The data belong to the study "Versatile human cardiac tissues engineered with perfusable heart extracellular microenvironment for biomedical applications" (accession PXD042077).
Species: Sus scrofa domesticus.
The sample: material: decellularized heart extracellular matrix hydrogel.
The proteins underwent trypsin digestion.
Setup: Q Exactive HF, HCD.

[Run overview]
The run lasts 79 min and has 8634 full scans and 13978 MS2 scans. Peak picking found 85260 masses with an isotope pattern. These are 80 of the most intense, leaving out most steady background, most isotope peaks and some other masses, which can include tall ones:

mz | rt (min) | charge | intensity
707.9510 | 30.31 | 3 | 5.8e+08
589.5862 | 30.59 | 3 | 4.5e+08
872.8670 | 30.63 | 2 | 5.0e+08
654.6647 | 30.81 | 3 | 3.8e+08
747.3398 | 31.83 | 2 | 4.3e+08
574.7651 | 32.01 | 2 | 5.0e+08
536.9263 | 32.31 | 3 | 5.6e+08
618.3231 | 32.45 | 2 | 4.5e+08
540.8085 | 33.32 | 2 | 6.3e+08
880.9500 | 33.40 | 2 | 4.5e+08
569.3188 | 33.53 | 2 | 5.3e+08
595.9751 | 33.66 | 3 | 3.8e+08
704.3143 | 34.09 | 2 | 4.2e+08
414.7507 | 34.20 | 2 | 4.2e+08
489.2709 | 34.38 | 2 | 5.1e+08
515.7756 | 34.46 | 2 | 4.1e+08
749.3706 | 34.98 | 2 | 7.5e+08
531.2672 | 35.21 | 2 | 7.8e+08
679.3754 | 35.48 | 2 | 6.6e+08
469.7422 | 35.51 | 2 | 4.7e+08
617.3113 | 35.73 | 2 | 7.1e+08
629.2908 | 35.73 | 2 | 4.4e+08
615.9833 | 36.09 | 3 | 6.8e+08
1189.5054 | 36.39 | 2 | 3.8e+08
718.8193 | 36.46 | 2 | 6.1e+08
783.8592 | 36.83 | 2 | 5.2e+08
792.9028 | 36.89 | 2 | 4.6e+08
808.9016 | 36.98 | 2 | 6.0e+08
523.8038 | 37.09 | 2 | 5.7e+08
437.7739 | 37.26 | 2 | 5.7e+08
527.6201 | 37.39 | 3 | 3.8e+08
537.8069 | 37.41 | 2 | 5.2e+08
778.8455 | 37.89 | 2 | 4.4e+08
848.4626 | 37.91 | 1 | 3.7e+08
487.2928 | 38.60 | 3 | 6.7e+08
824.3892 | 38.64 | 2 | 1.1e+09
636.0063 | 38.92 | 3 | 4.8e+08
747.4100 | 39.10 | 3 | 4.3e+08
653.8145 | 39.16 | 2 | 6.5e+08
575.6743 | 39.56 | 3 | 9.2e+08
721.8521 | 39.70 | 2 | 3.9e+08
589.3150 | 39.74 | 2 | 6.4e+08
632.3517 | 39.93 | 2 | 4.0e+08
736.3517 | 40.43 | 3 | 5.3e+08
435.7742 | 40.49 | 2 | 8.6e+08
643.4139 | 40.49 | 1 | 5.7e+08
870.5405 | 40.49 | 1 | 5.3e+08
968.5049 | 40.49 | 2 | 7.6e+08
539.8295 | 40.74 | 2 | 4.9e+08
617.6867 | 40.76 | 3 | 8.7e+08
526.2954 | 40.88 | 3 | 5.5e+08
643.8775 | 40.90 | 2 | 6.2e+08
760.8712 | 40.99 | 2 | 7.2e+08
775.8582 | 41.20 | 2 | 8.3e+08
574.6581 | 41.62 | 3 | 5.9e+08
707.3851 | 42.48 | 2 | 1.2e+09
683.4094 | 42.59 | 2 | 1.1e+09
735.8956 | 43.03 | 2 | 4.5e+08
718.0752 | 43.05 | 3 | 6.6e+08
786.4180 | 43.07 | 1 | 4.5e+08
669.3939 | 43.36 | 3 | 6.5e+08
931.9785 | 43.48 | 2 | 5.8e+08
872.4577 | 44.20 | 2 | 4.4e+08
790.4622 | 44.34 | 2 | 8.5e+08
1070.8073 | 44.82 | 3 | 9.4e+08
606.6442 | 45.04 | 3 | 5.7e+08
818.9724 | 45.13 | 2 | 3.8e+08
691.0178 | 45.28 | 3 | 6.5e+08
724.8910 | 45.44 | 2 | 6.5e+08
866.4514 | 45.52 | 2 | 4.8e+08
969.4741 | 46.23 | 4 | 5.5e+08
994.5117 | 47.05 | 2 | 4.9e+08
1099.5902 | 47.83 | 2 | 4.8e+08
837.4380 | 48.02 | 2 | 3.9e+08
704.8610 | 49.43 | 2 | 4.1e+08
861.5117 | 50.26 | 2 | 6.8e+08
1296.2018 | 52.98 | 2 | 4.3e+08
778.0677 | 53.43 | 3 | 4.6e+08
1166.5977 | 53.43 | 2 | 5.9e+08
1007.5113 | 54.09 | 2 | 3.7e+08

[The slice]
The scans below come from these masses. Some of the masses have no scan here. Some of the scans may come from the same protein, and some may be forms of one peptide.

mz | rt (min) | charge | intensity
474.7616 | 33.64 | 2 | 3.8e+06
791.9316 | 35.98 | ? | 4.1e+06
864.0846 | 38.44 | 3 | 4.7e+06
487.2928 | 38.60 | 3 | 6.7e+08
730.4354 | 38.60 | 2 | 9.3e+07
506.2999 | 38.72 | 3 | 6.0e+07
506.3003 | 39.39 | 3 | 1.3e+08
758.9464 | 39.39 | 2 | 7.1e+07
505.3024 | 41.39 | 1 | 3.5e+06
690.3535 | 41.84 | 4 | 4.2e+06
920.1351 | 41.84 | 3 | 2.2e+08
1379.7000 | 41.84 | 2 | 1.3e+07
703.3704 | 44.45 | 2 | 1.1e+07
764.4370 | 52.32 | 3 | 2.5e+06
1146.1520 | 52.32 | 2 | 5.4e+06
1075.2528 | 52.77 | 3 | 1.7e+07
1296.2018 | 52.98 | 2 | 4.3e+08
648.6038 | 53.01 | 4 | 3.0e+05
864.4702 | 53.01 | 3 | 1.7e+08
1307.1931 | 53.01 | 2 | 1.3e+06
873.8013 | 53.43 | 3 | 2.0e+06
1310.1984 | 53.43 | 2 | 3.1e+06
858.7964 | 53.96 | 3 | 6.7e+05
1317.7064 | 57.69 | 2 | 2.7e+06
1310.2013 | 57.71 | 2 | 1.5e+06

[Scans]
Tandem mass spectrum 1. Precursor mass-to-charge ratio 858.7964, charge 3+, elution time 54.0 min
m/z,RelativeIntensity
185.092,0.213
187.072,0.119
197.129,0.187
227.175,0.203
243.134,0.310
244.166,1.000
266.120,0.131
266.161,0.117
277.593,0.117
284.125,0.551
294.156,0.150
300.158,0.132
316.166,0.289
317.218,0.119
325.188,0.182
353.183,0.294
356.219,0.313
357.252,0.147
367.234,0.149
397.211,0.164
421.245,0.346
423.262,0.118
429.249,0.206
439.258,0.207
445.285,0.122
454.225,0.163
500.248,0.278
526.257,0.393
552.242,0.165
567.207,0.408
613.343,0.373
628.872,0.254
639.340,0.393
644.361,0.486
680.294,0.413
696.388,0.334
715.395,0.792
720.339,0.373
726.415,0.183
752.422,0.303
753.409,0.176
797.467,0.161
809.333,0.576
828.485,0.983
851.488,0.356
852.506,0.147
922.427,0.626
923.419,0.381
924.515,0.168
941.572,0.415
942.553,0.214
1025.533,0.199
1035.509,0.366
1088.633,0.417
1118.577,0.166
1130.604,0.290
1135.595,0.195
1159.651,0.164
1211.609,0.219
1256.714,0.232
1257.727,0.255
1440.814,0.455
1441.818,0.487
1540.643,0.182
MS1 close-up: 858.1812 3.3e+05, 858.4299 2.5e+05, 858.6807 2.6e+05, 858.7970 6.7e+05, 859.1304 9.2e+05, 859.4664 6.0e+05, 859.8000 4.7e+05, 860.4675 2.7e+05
Putative IDs: {"N[Ammonia-loss]ADPGELELIVPSPAFILAAESLPK": "70%", "something else": "30%"}
Fragment assignments: 244.166 y2; 828.485 y8; 715.395 y7; 922.427 b9; 809.333 b8; 284.125 int(ADP); 1441.818 y14 isotope; 644.361 y6; 1440.814 y14; 1088.633 y10; 941.572 y9; 680.294 b7; 567.207 b6; 639.340 int(PGELEL); 1035.509 b10; 356.219 int(LEL); 243.134 int(EL); 353.183 int(PSPA); 316.166 int(PAF); 500.248 int(PSPAF); 1257.727 y12 isotope; 628.872 y12²⁺; 1256.714 y12; 185.092 int(PS); 429.249 int(PAFI); 227.175 int(LI); 197.129 int(VP); 397.211 int(PGEL); 1159.651 y11; 357.252 y3; 300.158 int(GEL); 445.285 int(AFIL); 187.072 int(AD)

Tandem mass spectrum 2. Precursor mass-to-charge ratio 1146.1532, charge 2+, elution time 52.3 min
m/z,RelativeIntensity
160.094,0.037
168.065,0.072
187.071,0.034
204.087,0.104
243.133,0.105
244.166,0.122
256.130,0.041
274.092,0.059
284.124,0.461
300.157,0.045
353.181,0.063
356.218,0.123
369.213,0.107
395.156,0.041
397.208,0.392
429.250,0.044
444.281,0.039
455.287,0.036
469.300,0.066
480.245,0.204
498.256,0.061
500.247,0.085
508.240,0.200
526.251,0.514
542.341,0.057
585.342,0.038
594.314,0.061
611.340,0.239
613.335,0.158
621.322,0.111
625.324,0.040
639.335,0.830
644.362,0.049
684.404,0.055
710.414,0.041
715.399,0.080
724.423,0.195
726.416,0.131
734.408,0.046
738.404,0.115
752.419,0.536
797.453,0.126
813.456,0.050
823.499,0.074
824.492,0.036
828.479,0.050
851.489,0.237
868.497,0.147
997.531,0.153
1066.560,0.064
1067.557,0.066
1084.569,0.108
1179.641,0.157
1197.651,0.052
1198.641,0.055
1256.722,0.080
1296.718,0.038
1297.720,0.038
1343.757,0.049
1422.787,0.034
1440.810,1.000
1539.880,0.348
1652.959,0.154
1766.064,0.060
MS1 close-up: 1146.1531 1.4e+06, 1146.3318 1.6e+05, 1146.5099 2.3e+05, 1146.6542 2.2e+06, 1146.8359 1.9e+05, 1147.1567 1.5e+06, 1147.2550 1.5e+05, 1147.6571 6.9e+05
Putative IDs: {"PGELELIVPSPAFILAAESLPK": "99%"}
Fragment assignments: 1440.810 y14; 639.335 b6; 752.419 b7; 526.251 b5; 284.124 b3; 397.208 b4; 1539.880 y15; 611.340 a6; 851.489 b8; 508.240 b5-H2O; 724.423 a7; 613.335 int(PSPAFI); 1652.959 y16; 356.218 int(LEL); 244.166 y2; 621.322 b6-H2O; 369.213 a4; 243.133 int(EL); 500.247 int(PSPAF); 1256.722 y12; 715.399 y7; 469.300 int(LELI); 353.181 int(PSPA); 498.256 a5; 828.479 y8; 1343.757 y13; 644.362 y6; 734.408 b7-H2O; 300.157 int(GEL); 429.250 int(PAFI); 256.130 a3; 444.281 y4; 455.287 int(ELIV); 1422.787 y14-H2O; 187.071 int(GE)

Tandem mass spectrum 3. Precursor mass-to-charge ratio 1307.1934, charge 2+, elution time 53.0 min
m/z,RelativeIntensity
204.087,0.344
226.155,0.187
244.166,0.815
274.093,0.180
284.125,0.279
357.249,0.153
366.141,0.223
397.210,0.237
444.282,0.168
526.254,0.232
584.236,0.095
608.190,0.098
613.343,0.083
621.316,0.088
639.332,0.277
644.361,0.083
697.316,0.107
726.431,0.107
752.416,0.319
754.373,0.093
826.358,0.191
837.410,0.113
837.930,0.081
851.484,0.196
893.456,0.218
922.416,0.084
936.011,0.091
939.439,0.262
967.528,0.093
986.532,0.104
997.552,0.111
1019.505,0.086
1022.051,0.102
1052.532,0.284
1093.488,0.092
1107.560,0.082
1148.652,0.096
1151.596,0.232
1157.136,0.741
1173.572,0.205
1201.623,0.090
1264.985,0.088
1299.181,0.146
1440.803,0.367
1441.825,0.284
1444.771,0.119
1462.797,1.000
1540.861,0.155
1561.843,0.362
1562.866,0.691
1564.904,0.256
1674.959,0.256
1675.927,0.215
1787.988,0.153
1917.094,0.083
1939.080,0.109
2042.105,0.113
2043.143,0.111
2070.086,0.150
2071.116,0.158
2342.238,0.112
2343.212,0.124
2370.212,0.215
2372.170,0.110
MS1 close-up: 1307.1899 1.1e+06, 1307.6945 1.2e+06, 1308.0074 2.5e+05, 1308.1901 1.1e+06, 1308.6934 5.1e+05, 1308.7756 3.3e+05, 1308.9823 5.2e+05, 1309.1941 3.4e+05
Putative IDs: {"NADPGELELIVPSPAFILAAESLPK plus a sodium ion in place of a proton (+21.982 Da), site not determined": "40%", "something else": "60%"}
Fragment assignments: 1462.797 y14; 244.166 y2; 1157.136 y22²⁺; 1561.843 y15; 1052.532 b10; 284.125 int(ADP); 639.332 int(PGELEL); 939.439 b9; 1674.959 y16; 397.210 int(PGEL); 1151.596 b11; 526.254 int(PGELE); 2370.212 b23; 826.358 b8; 226.155 y2-H2O; 444.282 y4; 357.249 y3; 1444.771 y14-H2O; 2342.238 a23; 697.316 b7; 584.236 b6; 922.416 b9-NH3; 1917.094 y18

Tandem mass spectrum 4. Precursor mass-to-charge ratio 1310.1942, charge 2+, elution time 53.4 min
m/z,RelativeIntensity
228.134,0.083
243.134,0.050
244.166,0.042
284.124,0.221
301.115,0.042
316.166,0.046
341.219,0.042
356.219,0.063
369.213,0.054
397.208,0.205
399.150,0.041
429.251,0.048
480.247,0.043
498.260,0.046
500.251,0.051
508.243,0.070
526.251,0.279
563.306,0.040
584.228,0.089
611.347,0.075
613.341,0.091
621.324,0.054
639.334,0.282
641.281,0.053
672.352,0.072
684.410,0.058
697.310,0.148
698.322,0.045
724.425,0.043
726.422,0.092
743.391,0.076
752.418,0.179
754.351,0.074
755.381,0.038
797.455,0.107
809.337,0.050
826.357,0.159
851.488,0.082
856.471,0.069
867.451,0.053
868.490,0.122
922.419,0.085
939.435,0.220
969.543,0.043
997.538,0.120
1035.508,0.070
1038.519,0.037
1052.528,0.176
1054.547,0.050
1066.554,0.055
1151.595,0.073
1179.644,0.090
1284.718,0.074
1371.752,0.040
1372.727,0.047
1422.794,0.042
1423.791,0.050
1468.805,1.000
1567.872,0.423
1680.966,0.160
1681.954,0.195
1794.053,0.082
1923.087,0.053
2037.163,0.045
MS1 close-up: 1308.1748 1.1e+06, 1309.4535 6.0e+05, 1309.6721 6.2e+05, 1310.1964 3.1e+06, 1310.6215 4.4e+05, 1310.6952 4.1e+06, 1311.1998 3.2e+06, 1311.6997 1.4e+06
Putative IDs: {"NADPGELELIVPSPAFILAAES[Formyl]LPK": "85%", "something else": "15%"}
Fragment assignments: 1468.805 y14; 1567.872 y15; 639.334 int(PGELEL); 526.251 int(PGELE); 284.124 int(ADP); 939.435 b9; 397.208 int(PGEL); 1052.528 b10; 1680.966 y16; 826.357 b8; 697.310 b7; 584.228 b6; 922.419 b9-NH3; 1794.053 y17; 743.391 y7; 1284.718 y12; 1151.595 b11; 672.352 y6; 1035.508 b10-NH3; 856.471 y8; 356.219 int(LEL); 1923.087 y18; 500.251 int(PSPAF); 243.134 int(EL); 809.337 b8-NH3; 429.251 int(PAFI); 316.166 int(PAF); 969.543 y9; 244.166 y2; 301.115 b3; 399.150 int(DPGE); 1371.752 y13

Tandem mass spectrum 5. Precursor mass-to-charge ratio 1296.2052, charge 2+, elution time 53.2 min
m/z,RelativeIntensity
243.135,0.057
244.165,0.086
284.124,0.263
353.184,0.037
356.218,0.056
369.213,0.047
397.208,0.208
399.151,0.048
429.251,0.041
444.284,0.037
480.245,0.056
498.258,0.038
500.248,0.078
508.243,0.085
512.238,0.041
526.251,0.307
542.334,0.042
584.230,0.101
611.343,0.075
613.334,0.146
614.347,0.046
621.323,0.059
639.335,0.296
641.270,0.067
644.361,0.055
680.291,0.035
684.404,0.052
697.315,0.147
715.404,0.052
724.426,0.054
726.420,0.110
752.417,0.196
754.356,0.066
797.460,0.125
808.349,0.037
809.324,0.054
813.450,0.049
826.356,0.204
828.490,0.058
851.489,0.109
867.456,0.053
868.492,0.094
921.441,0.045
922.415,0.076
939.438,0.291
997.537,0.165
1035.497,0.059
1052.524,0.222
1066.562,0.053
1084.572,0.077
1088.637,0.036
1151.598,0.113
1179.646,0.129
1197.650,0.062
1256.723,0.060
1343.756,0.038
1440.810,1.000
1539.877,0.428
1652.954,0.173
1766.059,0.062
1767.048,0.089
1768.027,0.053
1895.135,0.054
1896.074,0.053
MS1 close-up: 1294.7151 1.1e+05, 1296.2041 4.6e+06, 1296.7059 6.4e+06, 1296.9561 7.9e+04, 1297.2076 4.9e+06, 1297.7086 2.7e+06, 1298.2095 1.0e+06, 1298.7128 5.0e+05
Compared with scan 4, this peptide measures about 27.98 Da lighter. Recurring here: scan 4's b6, b7, b8, b9, b10, b11 and y2. Shifted by that mass: scan 4's y6 to 644.361, y7 to 715.404, y8 to 828.490, y12 to 1256.723, y13 to 1343.756.
Putative IDs: {"NADPGELELIVPSPAFILAAESLPK": "99%"}
Fragment assignments: 1440.810 y14; 1539.877 y15; 526.251 int(PGELE); 639.335 int(PGELEL); 939.438 b9; 284.124 int(ADP); 1052.524 b10; 397.208 int(PGEL); 826.356 b8; 1652.954 y16; 697.315 b7; 613.334 int(PSPAFI); 1151.598 b11; 584.230 b6; 1767.048 y17 isotope; 244.165 y2; 500.248 int(PSPAF); 922.415 b9-NH3; 1766.059 y17; 1256.723 y12; 1035.497 b10-NH3; 828.490 y8; 243.135 int(EL); 356.218 int(LEL); 644.361 y6; 809.324 b8-NH3; 715.404 y7; 399.151 int(DPGE); 542.334 int(PAFIL); 429.251 int(PAFI); 1343.756 y13; 353.184 int(PSPA); 444.284 y4; 808.349 b8-H2O; 1088.637 y10; 680.291 b7-NH3

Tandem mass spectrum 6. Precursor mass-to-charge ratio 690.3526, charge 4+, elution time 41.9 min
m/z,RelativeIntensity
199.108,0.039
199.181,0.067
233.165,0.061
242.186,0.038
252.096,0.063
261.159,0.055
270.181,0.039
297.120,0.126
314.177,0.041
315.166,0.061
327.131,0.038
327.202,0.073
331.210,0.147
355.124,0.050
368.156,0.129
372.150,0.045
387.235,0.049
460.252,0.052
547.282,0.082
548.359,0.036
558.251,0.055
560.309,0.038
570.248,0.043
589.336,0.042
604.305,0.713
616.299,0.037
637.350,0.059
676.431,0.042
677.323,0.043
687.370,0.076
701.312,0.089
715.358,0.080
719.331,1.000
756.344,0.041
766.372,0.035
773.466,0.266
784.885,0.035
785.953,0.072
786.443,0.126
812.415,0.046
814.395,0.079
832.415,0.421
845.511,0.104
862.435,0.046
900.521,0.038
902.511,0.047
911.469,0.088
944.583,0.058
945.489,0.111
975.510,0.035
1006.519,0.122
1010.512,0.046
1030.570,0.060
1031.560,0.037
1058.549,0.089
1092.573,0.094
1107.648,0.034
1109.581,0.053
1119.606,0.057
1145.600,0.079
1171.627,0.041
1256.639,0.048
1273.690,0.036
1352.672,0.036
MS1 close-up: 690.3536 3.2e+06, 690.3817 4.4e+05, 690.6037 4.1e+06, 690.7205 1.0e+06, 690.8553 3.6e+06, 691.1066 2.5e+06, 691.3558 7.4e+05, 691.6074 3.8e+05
Putative IDs: {"SVQN[Deamidated]GAPTPVSGEKDVVFLIDGSEGVR": "85%", "something else": "15%"}
Fragment assignments: 719.331 y7; 604.305 y6; 832.415 y8; 331.210 y3; 945.489 y9; 1092.573 y10; 547.282 y5; 814.395 y8-H2O; 315.166 b3; 233.165 int(FL-CO); 637.350 y12-NH3²⁺; 558.251 b6; 261.159 int(FL); 460.252 y4; 372.150 int(QN[Deamidated]GA); 314.177 y3-NH3; 756.344 b8; 199.108 int(PT); 1273.690 y12-NH3

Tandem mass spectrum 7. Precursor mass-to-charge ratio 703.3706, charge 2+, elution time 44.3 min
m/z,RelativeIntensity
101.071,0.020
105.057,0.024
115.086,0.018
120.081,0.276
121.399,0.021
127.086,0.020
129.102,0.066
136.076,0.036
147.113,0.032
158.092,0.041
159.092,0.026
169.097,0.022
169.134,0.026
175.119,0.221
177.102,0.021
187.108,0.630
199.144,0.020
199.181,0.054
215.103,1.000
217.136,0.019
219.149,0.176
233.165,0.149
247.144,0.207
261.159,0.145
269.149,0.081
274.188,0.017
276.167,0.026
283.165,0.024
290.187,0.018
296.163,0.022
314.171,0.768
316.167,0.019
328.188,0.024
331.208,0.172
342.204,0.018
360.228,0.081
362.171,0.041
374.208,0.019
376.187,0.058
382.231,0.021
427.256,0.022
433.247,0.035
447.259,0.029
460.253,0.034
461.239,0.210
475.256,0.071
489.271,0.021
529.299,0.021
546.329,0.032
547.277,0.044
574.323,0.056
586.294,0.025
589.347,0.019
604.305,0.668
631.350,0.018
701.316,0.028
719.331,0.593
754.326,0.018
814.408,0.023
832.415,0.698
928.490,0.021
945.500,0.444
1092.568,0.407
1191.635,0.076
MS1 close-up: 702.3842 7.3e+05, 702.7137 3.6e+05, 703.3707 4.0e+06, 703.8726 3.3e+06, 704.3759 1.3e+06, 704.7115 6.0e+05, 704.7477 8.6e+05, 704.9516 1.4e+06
Compared with scan 6, the neutral mass is about 1352.65 Da lighter. The peaks in common include that scan's y3, y4, y6, y7, y8, y9 and y10.
Putative IDs: {"DVVFLIDGSEGVR": "99%"}
Fragment assignments: 215.103 b2; 314.171 b3; 832.415 y8; 604.305 y6; 187.108 a2; 719.331 y7; 945.500 y9; 1092.568 y10; 120.081 imm(F); 175.119 y1; 461.239 b4; 247.144 int(VF); 219.149 int(VF-CO); 331.208 y3; 233.165 int(FL-CO); 261.159 int(FL); 360.228 int(VFL); 1191.635 y11; 574.323 b5; 158.092 y1-NH3; 433.247 a4; 460.253 y4; 546.329 a5; 701.316 y7-H2O; 586.294 y6-H2O; 814.408 y8-H2O; 296.163 b3-H2O; 489.271 int(FLID); 199.144 int(VV); 342.204 int(LID); 274.188 y2

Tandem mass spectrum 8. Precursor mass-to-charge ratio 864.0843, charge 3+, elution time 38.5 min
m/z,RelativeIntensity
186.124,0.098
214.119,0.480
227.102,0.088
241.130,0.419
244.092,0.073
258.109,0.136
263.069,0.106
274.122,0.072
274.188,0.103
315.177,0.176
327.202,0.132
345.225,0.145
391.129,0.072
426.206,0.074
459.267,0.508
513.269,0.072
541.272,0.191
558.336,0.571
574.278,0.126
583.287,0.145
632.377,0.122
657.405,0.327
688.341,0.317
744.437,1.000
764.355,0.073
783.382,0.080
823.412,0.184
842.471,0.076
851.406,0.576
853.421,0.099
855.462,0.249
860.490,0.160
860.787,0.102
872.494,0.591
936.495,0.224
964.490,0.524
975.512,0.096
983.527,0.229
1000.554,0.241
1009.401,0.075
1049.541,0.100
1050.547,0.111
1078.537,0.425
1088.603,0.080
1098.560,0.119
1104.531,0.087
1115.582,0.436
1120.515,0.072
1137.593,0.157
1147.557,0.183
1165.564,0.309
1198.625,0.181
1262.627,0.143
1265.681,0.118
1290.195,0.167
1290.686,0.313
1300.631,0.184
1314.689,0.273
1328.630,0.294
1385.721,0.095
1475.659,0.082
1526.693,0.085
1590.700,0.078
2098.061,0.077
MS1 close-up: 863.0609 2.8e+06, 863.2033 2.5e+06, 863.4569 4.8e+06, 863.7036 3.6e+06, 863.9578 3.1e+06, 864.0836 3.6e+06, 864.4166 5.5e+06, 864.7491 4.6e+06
Putative IDs: {"[Carbamidomethyl]-TRPEFYLNSYM[Oxidation]DQQSVVNAVR": "60%", "something else": "40%"}
Fragment assignments: 744.437 y7; 872.494 y8; 851.406 b6; 558.336 y5; 964.490 b7; 459.267 y4; 214.119 int(VN); 1115.582 y10; 1078.537 b8; 657.405 y6; 688.341 b5; 1165.564 b9; 1328.630 b10; 855.462 y8-NH3; 1000.554 y9; 983.527 y9-NH3; 936.495 a7; 541.272 b4; 823.412 a6; 1300.631 a10; 1147.557 b9-H2O; 1198.625 y11-CH4SO; 315.177 b2; 345.225 y3; 583.287 b9²⁺; 1262.627 y11; 574.278 b9-H2O²⁺; 1098.560 y10-NH3; 263.069 int(M[Oxidation]D); 274.188 y2; 186.124 int(VN-CO); 227.102 int(PE); 1526.693 b12-CH4SO; 1475.659 b11; 1590.700 b12; 426.206 b6²⁺; 244.092 int(DQ); 391.129 int(M[Oxidation]DQ)

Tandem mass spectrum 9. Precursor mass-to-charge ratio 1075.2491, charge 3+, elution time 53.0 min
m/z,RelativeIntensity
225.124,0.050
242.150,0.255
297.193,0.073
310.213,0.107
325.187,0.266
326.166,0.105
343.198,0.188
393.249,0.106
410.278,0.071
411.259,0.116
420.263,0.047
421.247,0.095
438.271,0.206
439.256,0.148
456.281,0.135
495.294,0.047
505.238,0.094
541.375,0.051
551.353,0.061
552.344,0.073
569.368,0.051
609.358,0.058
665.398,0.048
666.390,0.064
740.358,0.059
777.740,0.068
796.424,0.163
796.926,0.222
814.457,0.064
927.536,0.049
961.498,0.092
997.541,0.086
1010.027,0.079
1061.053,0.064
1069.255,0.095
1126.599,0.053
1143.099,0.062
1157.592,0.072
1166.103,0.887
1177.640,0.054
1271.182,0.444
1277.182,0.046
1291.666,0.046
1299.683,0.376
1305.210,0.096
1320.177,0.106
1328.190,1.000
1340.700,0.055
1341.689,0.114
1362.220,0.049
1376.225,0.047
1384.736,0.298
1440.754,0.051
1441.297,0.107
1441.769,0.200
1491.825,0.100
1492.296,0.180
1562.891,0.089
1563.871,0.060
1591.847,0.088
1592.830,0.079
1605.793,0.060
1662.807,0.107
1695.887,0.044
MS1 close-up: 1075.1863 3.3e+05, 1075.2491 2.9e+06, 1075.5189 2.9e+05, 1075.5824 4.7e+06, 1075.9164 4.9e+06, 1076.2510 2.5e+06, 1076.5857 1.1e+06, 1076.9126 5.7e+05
Putative IDs: {"QLTLLGGPIPNTGAALDFVLRDILTES[Formyl]AGSR": "20%", "QLTLLGGPIPNTGAALDFVLRDILTESAGS[Formyl]R": "20%", "something else": "60%"}
The peaks do not settle the modification site.
Fragment assignments under the best match: 1328.190 y26²⁺; 1166.103 y22²⁺; 1271.182 y24²⁺; 1299.683 y25²⁺; 1384.736 y27²⁺; 325.187 b3-H2O; 242.150 b2; 796.926 y14²⁺ isotope; 438.271 b4-H2O; 343.198 b3; 796.424 y14²⁺; 439.256 b4-NH3; 456.281 b4; 1441.297 y28²⁺; 326.166 b3-NH3; 1491.825 y29²⁺; 1069.255 precursor-H2O³⁺; 505.238 y5; 961.498 y9; 1591.847 y14; 1010.027 y19²⁺; 552.344 b5-NH3; 1157.592 y22-NH3²⁺; 666.390 b7-NH3; 551.353 b5-H2O; 609.358 b6-NH3; 541.375 a5; 569.368 b5; 225.124 b2-NH3; 665.398 b7-H2O; 1376.225 y27-NH3²⁺

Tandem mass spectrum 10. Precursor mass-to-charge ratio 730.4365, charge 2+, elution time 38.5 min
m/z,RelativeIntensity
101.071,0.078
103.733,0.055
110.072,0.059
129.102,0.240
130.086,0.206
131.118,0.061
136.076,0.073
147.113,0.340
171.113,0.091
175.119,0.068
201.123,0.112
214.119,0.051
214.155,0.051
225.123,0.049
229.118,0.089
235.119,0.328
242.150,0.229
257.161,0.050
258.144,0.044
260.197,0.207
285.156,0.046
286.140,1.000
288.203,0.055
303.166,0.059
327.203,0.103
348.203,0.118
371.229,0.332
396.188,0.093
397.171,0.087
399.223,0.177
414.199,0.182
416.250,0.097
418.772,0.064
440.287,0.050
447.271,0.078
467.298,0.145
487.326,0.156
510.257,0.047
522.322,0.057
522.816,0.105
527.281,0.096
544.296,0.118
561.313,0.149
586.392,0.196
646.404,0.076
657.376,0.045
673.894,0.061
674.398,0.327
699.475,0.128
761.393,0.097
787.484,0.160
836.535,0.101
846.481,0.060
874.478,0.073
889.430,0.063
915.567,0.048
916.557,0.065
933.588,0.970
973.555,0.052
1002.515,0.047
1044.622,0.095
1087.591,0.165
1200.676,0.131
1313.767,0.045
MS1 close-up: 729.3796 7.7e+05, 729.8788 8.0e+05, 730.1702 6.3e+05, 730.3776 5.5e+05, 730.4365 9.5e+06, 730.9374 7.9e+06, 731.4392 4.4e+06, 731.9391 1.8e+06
Putative IDs: {"IGDLQPHIVNLLK": "99%"}
Fragment assignments: 286.140 b3; 933.588 y8; 147.113 y1; 371.229 a4; 235.119 int(PH); 674.398 int(PHIVNL); 129.102 y1-H2O; 242.150 int(LQ); 260.197 y2; 130.086 y1-NH3; 586.392 y5; 414.199 int(GDLQ); 399.223 b4; 1087.591 b10; 487.326 y4; 561.313 int(PHIVN); 467.298 y8²⁺; 1200.676 b11; 699.475 y6; 348.203 int(PHI); 544.296 b10²⁺; 201.123 int(DL-CO); 522.816 y9-NH3²⁺; 327.203 int(IVN); 836.535 y7; 761.393 b7; 527.281 b5; 1044.622 y9-NH3; 171.113 b2; 229.118 int(DL); 101.071 imm(Q); 447.271 int(PHIV); 874.478 b8; 916.557 y8-NH3; 418.772 y7²⁺; 673.894 y12²⁺; 846.481 a8; 110.072 imm(H); 973.555 b9; 214.155 int(LQ-CO); 214.119 int(VN); 440.287 int(IVNL); 510.257 b5-NH3; 657.376 b12²⁺; 1313.767 b12; 258.144 a3

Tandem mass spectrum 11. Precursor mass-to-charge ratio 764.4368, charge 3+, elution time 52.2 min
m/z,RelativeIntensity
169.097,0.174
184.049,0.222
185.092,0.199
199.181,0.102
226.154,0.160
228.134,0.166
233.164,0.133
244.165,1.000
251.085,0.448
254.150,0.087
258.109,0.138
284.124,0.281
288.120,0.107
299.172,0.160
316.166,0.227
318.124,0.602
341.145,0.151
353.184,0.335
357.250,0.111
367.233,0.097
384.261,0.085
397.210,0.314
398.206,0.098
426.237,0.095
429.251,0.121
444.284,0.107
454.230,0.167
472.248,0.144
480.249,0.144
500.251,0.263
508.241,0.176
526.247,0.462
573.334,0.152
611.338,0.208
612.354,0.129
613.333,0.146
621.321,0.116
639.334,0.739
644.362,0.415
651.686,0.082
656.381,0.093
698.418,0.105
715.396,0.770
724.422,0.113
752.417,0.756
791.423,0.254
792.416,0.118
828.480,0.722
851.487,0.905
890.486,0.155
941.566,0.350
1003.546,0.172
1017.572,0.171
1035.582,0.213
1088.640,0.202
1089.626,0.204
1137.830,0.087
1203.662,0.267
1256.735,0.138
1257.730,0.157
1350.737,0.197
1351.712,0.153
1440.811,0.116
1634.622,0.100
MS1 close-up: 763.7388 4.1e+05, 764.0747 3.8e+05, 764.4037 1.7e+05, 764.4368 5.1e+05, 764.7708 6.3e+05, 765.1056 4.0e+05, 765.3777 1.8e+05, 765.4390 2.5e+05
The same neutral mass as scan 2, at another charge and at about the same time. Recurring here: that scan's b8, y2, y4, y6, y7, y8, y12 and y14.
Putative IDs: {"PGELELIVPSPAFILAAESLPK": "99%"}
Fragment assignments: 244.165 y2; 851.487 b8; 715.396 y7; 752.417 b7; 639.334 b6; 828.480 y8; 526.247 b5; 644.362 y6; 941.566 y9; 353.184 int(PSPA); 397.210 b4; 284.124 b3; 1203.662 b12; 500.251 int(PSPAF); 316.166 int(PAF); 1035.582 b10; 611.338 a6; 1088.640 y10; 185.092 int(PS); 1350.737 b13; 508.241 b5-H2O; 169.097 int(PA); 1017.572 b10-H2O; 226.154 y2-H2O; 1257.730 y12 isotope; 573.334 y5; 613.333 int(PSPAFI); 1256.735 y12; 429.251 int(PAFI); 621.321 b6-H2O; 1440.811 y14; 724.422 a7; 357.250 y3; 288.120 int(AES); 444.284 y4

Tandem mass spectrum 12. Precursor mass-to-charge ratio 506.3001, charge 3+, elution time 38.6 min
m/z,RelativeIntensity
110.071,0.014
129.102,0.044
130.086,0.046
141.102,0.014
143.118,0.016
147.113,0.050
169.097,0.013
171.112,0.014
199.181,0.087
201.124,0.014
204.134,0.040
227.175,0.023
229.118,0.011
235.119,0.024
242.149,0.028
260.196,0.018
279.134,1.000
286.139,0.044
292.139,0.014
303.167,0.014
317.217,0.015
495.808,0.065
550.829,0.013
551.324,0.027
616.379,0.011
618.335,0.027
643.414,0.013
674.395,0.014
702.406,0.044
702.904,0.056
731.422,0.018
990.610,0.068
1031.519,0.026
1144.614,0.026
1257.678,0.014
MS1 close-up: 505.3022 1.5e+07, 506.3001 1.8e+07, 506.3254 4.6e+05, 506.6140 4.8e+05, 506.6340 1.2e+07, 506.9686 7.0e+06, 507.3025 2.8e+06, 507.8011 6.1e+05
Putative IDs: {"IGDLQPH[Carbamidomethyl]IVNLLK": "35%", "something else": "65%"}
Fragment assignments: 990.610 y8; 495.808 y8²⁺; 702.904 y12²⁺ isotope; 147.113 y1; 130.086 y1-NH3; 129.102 y1-H2O; 286.139 b3; 702.406 y12²⁺; 618.335 int(PH[Carbamidomethyl]IVN); 551.324 y9-NH3²⁺; 1144.614 b10; 260.196 y2; 731.422 int(PH[Carbamidomethyl]IVNL); 143.118 a2; 171.112 b2; 110.071 imm(H); 1257.678 b11; 616.379 y10²⁺

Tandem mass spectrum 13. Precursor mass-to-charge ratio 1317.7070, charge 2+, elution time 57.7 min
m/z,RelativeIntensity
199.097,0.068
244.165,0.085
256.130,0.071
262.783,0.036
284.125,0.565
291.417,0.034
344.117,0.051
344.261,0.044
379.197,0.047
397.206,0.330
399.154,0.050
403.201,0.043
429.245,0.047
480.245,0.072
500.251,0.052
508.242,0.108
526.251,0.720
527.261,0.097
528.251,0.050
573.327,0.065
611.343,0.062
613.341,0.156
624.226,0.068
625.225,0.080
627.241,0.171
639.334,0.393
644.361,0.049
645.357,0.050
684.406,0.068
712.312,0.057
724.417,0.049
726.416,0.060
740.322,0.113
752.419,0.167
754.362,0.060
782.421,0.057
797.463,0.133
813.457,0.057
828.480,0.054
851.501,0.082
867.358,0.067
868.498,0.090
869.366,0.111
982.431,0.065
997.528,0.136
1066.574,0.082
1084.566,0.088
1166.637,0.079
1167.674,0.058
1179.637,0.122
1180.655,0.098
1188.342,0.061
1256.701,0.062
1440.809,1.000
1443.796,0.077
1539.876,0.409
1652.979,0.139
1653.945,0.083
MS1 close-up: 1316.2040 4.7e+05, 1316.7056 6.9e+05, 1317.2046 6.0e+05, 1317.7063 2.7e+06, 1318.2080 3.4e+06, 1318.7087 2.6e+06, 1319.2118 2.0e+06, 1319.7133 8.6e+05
Against scan 5, the neutral mass is about 43.00 Da heavier. The peaks in common include scan 5's y2, y6, y8, y12, y14, y15 and y16. Moved by the same mass: that scan's b6 to 627.241, b7 to 740.322, b8 to 869.366, b9 to 982.431.
Putative IDs: {"[Carbamyl]-NADPGELELIVPSPAFILAAESLPK": "75%", "something else": "25%"}
Fragment assignments: 1440.809 y14; 526.251 int(PGELE); 284.125 int(ADP); 1539.876 y15; 639.334 int(PGELEL); 397.206 int(PGEL); 627.241 b6; 1652.979 y16; 740.322 b7; 869.366 b8; 244.165 y2; 256.130 int(SPA); 573.327 y5; 982.431 b9; 1256.701 y12; 828.480 y8; 500.251 int(PSPAF); 344.117 b3; 399.154 int(DPGE); 644.361 y6; 403.201 int(SPAF)

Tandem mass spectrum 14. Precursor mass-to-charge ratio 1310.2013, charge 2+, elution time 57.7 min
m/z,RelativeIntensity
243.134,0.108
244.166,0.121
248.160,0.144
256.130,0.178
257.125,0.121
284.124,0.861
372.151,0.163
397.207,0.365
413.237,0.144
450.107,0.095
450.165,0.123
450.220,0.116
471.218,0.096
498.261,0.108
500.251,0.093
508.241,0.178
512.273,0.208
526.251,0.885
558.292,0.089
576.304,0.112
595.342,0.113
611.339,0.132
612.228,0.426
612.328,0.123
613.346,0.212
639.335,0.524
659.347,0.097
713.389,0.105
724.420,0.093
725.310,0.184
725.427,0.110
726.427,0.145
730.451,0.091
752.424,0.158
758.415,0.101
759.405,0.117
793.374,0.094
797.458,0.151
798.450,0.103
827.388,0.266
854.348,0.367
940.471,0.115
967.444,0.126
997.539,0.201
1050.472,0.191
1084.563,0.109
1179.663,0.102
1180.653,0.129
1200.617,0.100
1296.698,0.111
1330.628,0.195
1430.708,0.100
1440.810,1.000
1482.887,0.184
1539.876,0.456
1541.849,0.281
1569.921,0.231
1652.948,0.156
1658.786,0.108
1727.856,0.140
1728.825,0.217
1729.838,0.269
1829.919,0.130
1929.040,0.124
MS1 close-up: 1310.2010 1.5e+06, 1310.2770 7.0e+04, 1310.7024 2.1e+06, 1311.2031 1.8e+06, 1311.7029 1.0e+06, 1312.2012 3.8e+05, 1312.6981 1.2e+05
Putative IDs: {"[Formyl]-NADPGELELIVPSPAFILAAESLPK": "40%", "something else": "60%"}
Fragment assignments: 1440.810 y14; 526.251 int(PGELE); 284.124 int(ADP); 639.335 int(PGELEL); 1539.876 y15; 612.228 b6; 854.348 b8; 397.207 int(PGEL); 725.310 b7; 256.130 int(SPA); 1652.948 y16; 967.444 b9; 244.166 y2; 500.251 int(PSPAF)

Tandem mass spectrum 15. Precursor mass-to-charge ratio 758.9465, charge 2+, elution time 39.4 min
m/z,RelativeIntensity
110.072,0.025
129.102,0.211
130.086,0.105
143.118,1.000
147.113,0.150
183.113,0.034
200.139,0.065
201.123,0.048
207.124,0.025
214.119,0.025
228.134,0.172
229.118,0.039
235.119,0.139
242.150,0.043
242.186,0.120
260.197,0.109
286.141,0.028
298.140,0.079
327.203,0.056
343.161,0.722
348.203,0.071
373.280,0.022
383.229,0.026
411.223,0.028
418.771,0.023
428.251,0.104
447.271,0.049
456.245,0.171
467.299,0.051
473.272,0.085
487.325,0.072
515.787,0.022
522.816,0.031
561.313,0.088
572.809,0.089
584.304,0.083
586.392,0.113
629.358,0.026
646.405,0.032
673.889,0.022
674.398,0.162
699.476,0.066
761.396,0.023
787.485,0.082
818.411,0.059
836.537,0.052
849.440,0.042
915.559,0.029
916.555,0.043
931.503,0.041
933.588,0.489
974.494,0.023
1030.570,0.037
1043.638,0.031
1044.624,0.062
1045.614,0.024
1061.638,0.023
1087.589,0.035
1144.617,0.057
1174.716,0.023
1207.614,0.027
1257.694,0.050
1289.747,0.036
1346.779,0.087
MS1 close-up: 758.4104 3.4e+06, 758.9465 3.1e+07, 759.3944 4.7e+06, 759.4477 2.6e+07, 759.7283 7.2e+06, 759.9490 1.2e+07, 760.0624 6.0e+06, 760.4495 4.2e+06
Relative to scan 10, the neutral mass is about 57.02 Da heavier. Shared peaks include scan 10's y4, y5, y6, y7, y7²⁺, y8, y8²⁺ and y12²⁺. Moved by the same mass: that scan's b2 to 228.134, b3 to 343.161, b4 to 456.245, b5 to 584.304, b7 to 818.411.
Putative IDs: {"[Carbamidomethyl]-IGDLQPHIVNLLK": "90%"}
Fragment assignments: 143.118 a1; 343.161 b3; 933.588 y8; 129.102 y1-H2O; 228.134 b2; 456.245 b4; 674.398 int(PHIVNL); 147.113 y1; 235.119 int(PH); 242.186 y2-H2O; 586.392 y5; 260.197 y2; 130.086 y1-NH3; 428.251 a4; 572.809 b10²⁺; 561.313 int(PHIVN); 1346.779 y12; 584.304 b5; 487.325 y4; 348.203 int(PHI); 699.476 y6; 200.139 a2; 1044.624 y9-NH3; 818.411 b7; 1144.617 b10; 327.203 int(IVN); 836.537 y7; 467.299 y8²⁺; 1257.694 b11; 447.271 int(PHIV); 201.123 int(DL-CO); 242.150 int(LQ); 916.555 y8-NH3; 931.503 b8; 229.118 int(DL); 1030.570 b9; 1289.747 y11; 522.816 y9-NH3²⁺; 286.141 int(GDL); 207.124 int(PH-CO); 214.119 int(VN); 110.072 imm(H); 418.771 y7²⁺; 1061.638 y9; 515.787 b9²⁺; 373.280 y3; 673.889 y12²⁺

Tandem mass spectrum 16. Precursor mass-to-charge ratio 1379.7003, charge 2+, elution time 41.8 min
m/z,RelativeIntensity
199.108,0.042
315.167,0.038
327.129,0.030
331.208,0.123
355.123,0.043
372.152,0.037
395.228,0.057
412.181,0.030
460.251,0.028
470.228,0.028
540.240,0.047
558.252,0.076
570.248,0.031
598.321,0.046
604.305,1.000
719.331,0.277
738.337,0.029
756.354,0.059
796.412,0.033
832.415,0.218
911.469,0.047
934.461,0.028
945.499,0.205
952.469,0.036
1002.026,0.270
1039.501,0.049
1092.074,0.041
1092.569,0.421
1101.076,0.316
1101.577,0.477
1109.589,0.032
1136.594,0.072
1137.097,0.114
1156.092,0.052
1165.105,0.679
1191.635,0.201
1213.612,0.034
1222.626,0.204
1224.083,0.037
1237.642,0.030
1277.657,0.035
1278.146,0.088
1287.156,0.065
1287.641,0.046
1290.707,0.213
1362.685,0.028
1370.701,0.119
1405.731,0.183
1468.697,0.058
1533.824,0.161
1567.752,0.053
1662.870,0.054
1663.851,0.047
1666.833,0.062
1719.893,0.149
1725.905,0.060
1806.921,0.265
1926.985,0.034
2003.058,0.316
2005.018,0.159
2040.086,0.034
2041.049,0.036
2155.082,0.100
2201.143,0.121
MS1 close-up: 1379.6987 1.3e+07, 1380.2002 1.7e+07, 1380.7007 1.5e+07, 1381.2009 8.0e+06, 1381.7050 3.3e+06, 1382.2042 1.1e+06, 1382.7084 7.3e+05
Same neutral mass as scan 6, in a different charge state and at about the same time. The peaks in common include scan 6's b8, y3, y4, y6, y7, y8, y9 and y10.
Putative IDs: {"SVQN[Deamidated]GAPTPVSGEKDVVFLIDGSEGVR": "99%"}
Fragment assignments: 604.305 y6; 1165.105 y23²⁺; 1101.577 y21²⁺ isotope; 1092.569 y10; 2003.058 y19; 1101.076 y21²⁺; 719.331 y7; 1002.026 y19²⁺; 1806.921 y17; 832.415 y8; 1290.707 y12; 945.499 y9; 1222.626 y24²⁺; 1191.635 y11; 1405.731 y13; 1533.824 y14; 1719.893 y16; 331.208 y3; 2201.143 y21; 1370.701 precursor-H2O²⁺; 1137.097 y22²⁺ isotope; 2155.082 b21; 1278.146 y25-NH3²⁺; 558.252 b6; 1136.594 y22²⁺; 1666.833 b17; 756.354 b8; 1468.697 b15; 395.228 int(PTPV); 1662.870 y15; 1567.752 b16; 1156.092 y23-H2O²⁺; 1039.501 b11; 540.240 b6-H2O; 598.321 int(PVSGEK); 199.108 int(PT); 1092.074 y21-H2O²⁺; 315.167 b3; 372.152 int(QN[Deamidated]GA); 952.469 b10; 1926.985 b19; 1213.612 y24-H2O²⁺; 412.181 b4-H2O; 738.337 b8-H2O; 470.228 int(PVSGE); 460.251 y4; 934.461 b10-H2O

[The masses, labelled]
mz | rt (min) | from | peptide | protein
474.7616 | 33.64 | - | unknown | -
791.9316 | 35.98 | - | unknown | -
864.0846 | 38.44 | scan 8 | [Carbamidomethyl]-TRPEFYLNSYM[Oxidation]DQQSVVNAVR (uncertain) | COL6A3, if the peptide is right
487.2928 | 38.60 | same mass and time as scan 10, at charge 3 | IGDLQPHIVNLLK | COL6A3
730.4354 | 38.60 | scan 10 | IGDLQPHIVNLLK | COL6A3
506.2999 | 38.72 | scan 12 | IGDLQPH[Carbamidomethyl]IVNLLK (only a guess) | COL6A3, if the peptide is right
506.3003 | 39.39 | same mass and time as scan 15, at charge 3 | [Carbamidomethyl]-IGDLQPHIVNLLK | COL6A3
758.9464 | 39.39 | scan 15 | [Carbamidomethyl]-IGDLQPHIVNLLK | COL6A3
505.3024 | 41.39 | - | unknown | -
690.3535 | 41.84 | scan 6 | SVQN[Deamidated]GAPTPVSGEKDVVFLIDGSEGVR | COL6A3
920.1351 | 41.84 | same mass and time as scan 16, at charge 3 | SVQN[Deamidated]GAPTPVSGEKDVVFLIDGSEGVR | COL6A3
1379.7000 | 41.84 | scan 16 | SVQN[Deamidated]GAPTPVSGEKDVVFLIDGSEGVR | COL6A3
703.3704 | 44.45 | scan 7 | DVVFLIDGSEGVR | COL6A3
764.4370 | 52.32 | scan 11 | PGELELIVPSPAFILAAESLPK | COL6A3
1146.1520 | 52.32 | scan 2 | PGELELIVPSPAFILAAESLPK | COL6A3
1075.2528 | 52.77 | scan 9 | QLTLLGGPIPNTGAALDFVLRDILTES[Formyl]AGSR (only a guess) | COL6A3, if the peptide is right
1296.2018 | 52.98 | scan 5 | NADPGELELIVPSPAFILAAESLPK | COL6A3
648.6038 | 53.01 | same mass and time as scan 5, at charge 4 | NADPGELELIVPSPAFILAAESLPK | COL6A3
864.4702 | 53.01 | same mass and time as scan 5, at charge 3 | NADPGELELIVPSPAFILAAESLPK | COL6A3
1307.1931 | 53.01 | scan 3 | NADPGELELIVPSPAFILAAESLPK with a sodium ion in place of a proton (+21.982 Da) (unlocalised) (only a guess) | COL6A3, if the peptide is right
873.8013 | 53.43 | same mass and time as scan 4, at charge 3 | NADPGELELIVPSPAFILAAES[Formyl]LPK | COL6A3
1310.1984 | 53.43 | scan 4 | NADPGELELIVPSPAFILAAES[Formyl]LPK | COL6A3
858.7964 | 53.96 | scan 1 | N[Ammonia-loss]ADPGELELIVPSPAFILAAESLPK (uncertain) | COL6A3, if the peptide is right
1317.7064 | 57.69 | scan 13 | [Carbamyl]-NADPGELELIVPSPAFILAAESLPK (uncertain) | COL6A3, if the peptide is right
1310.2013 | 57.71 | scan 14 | [Formyl]-NADPGELELIVPSPAFILAAESLPK (only a guess) | COL6A3, if the peptide is right

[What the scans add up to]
- Scans 2, 4, 5, 6, 7, 10, 11, 15 and 16: 5 peptides of Collagen alpha-3(VI) chain (COL6A3, A0A8D0XST9). These scans cover residues 976-1040 of its 3191 residues. Scans 1, 3, 8, 9, 12, 13 and 14 may belong here too.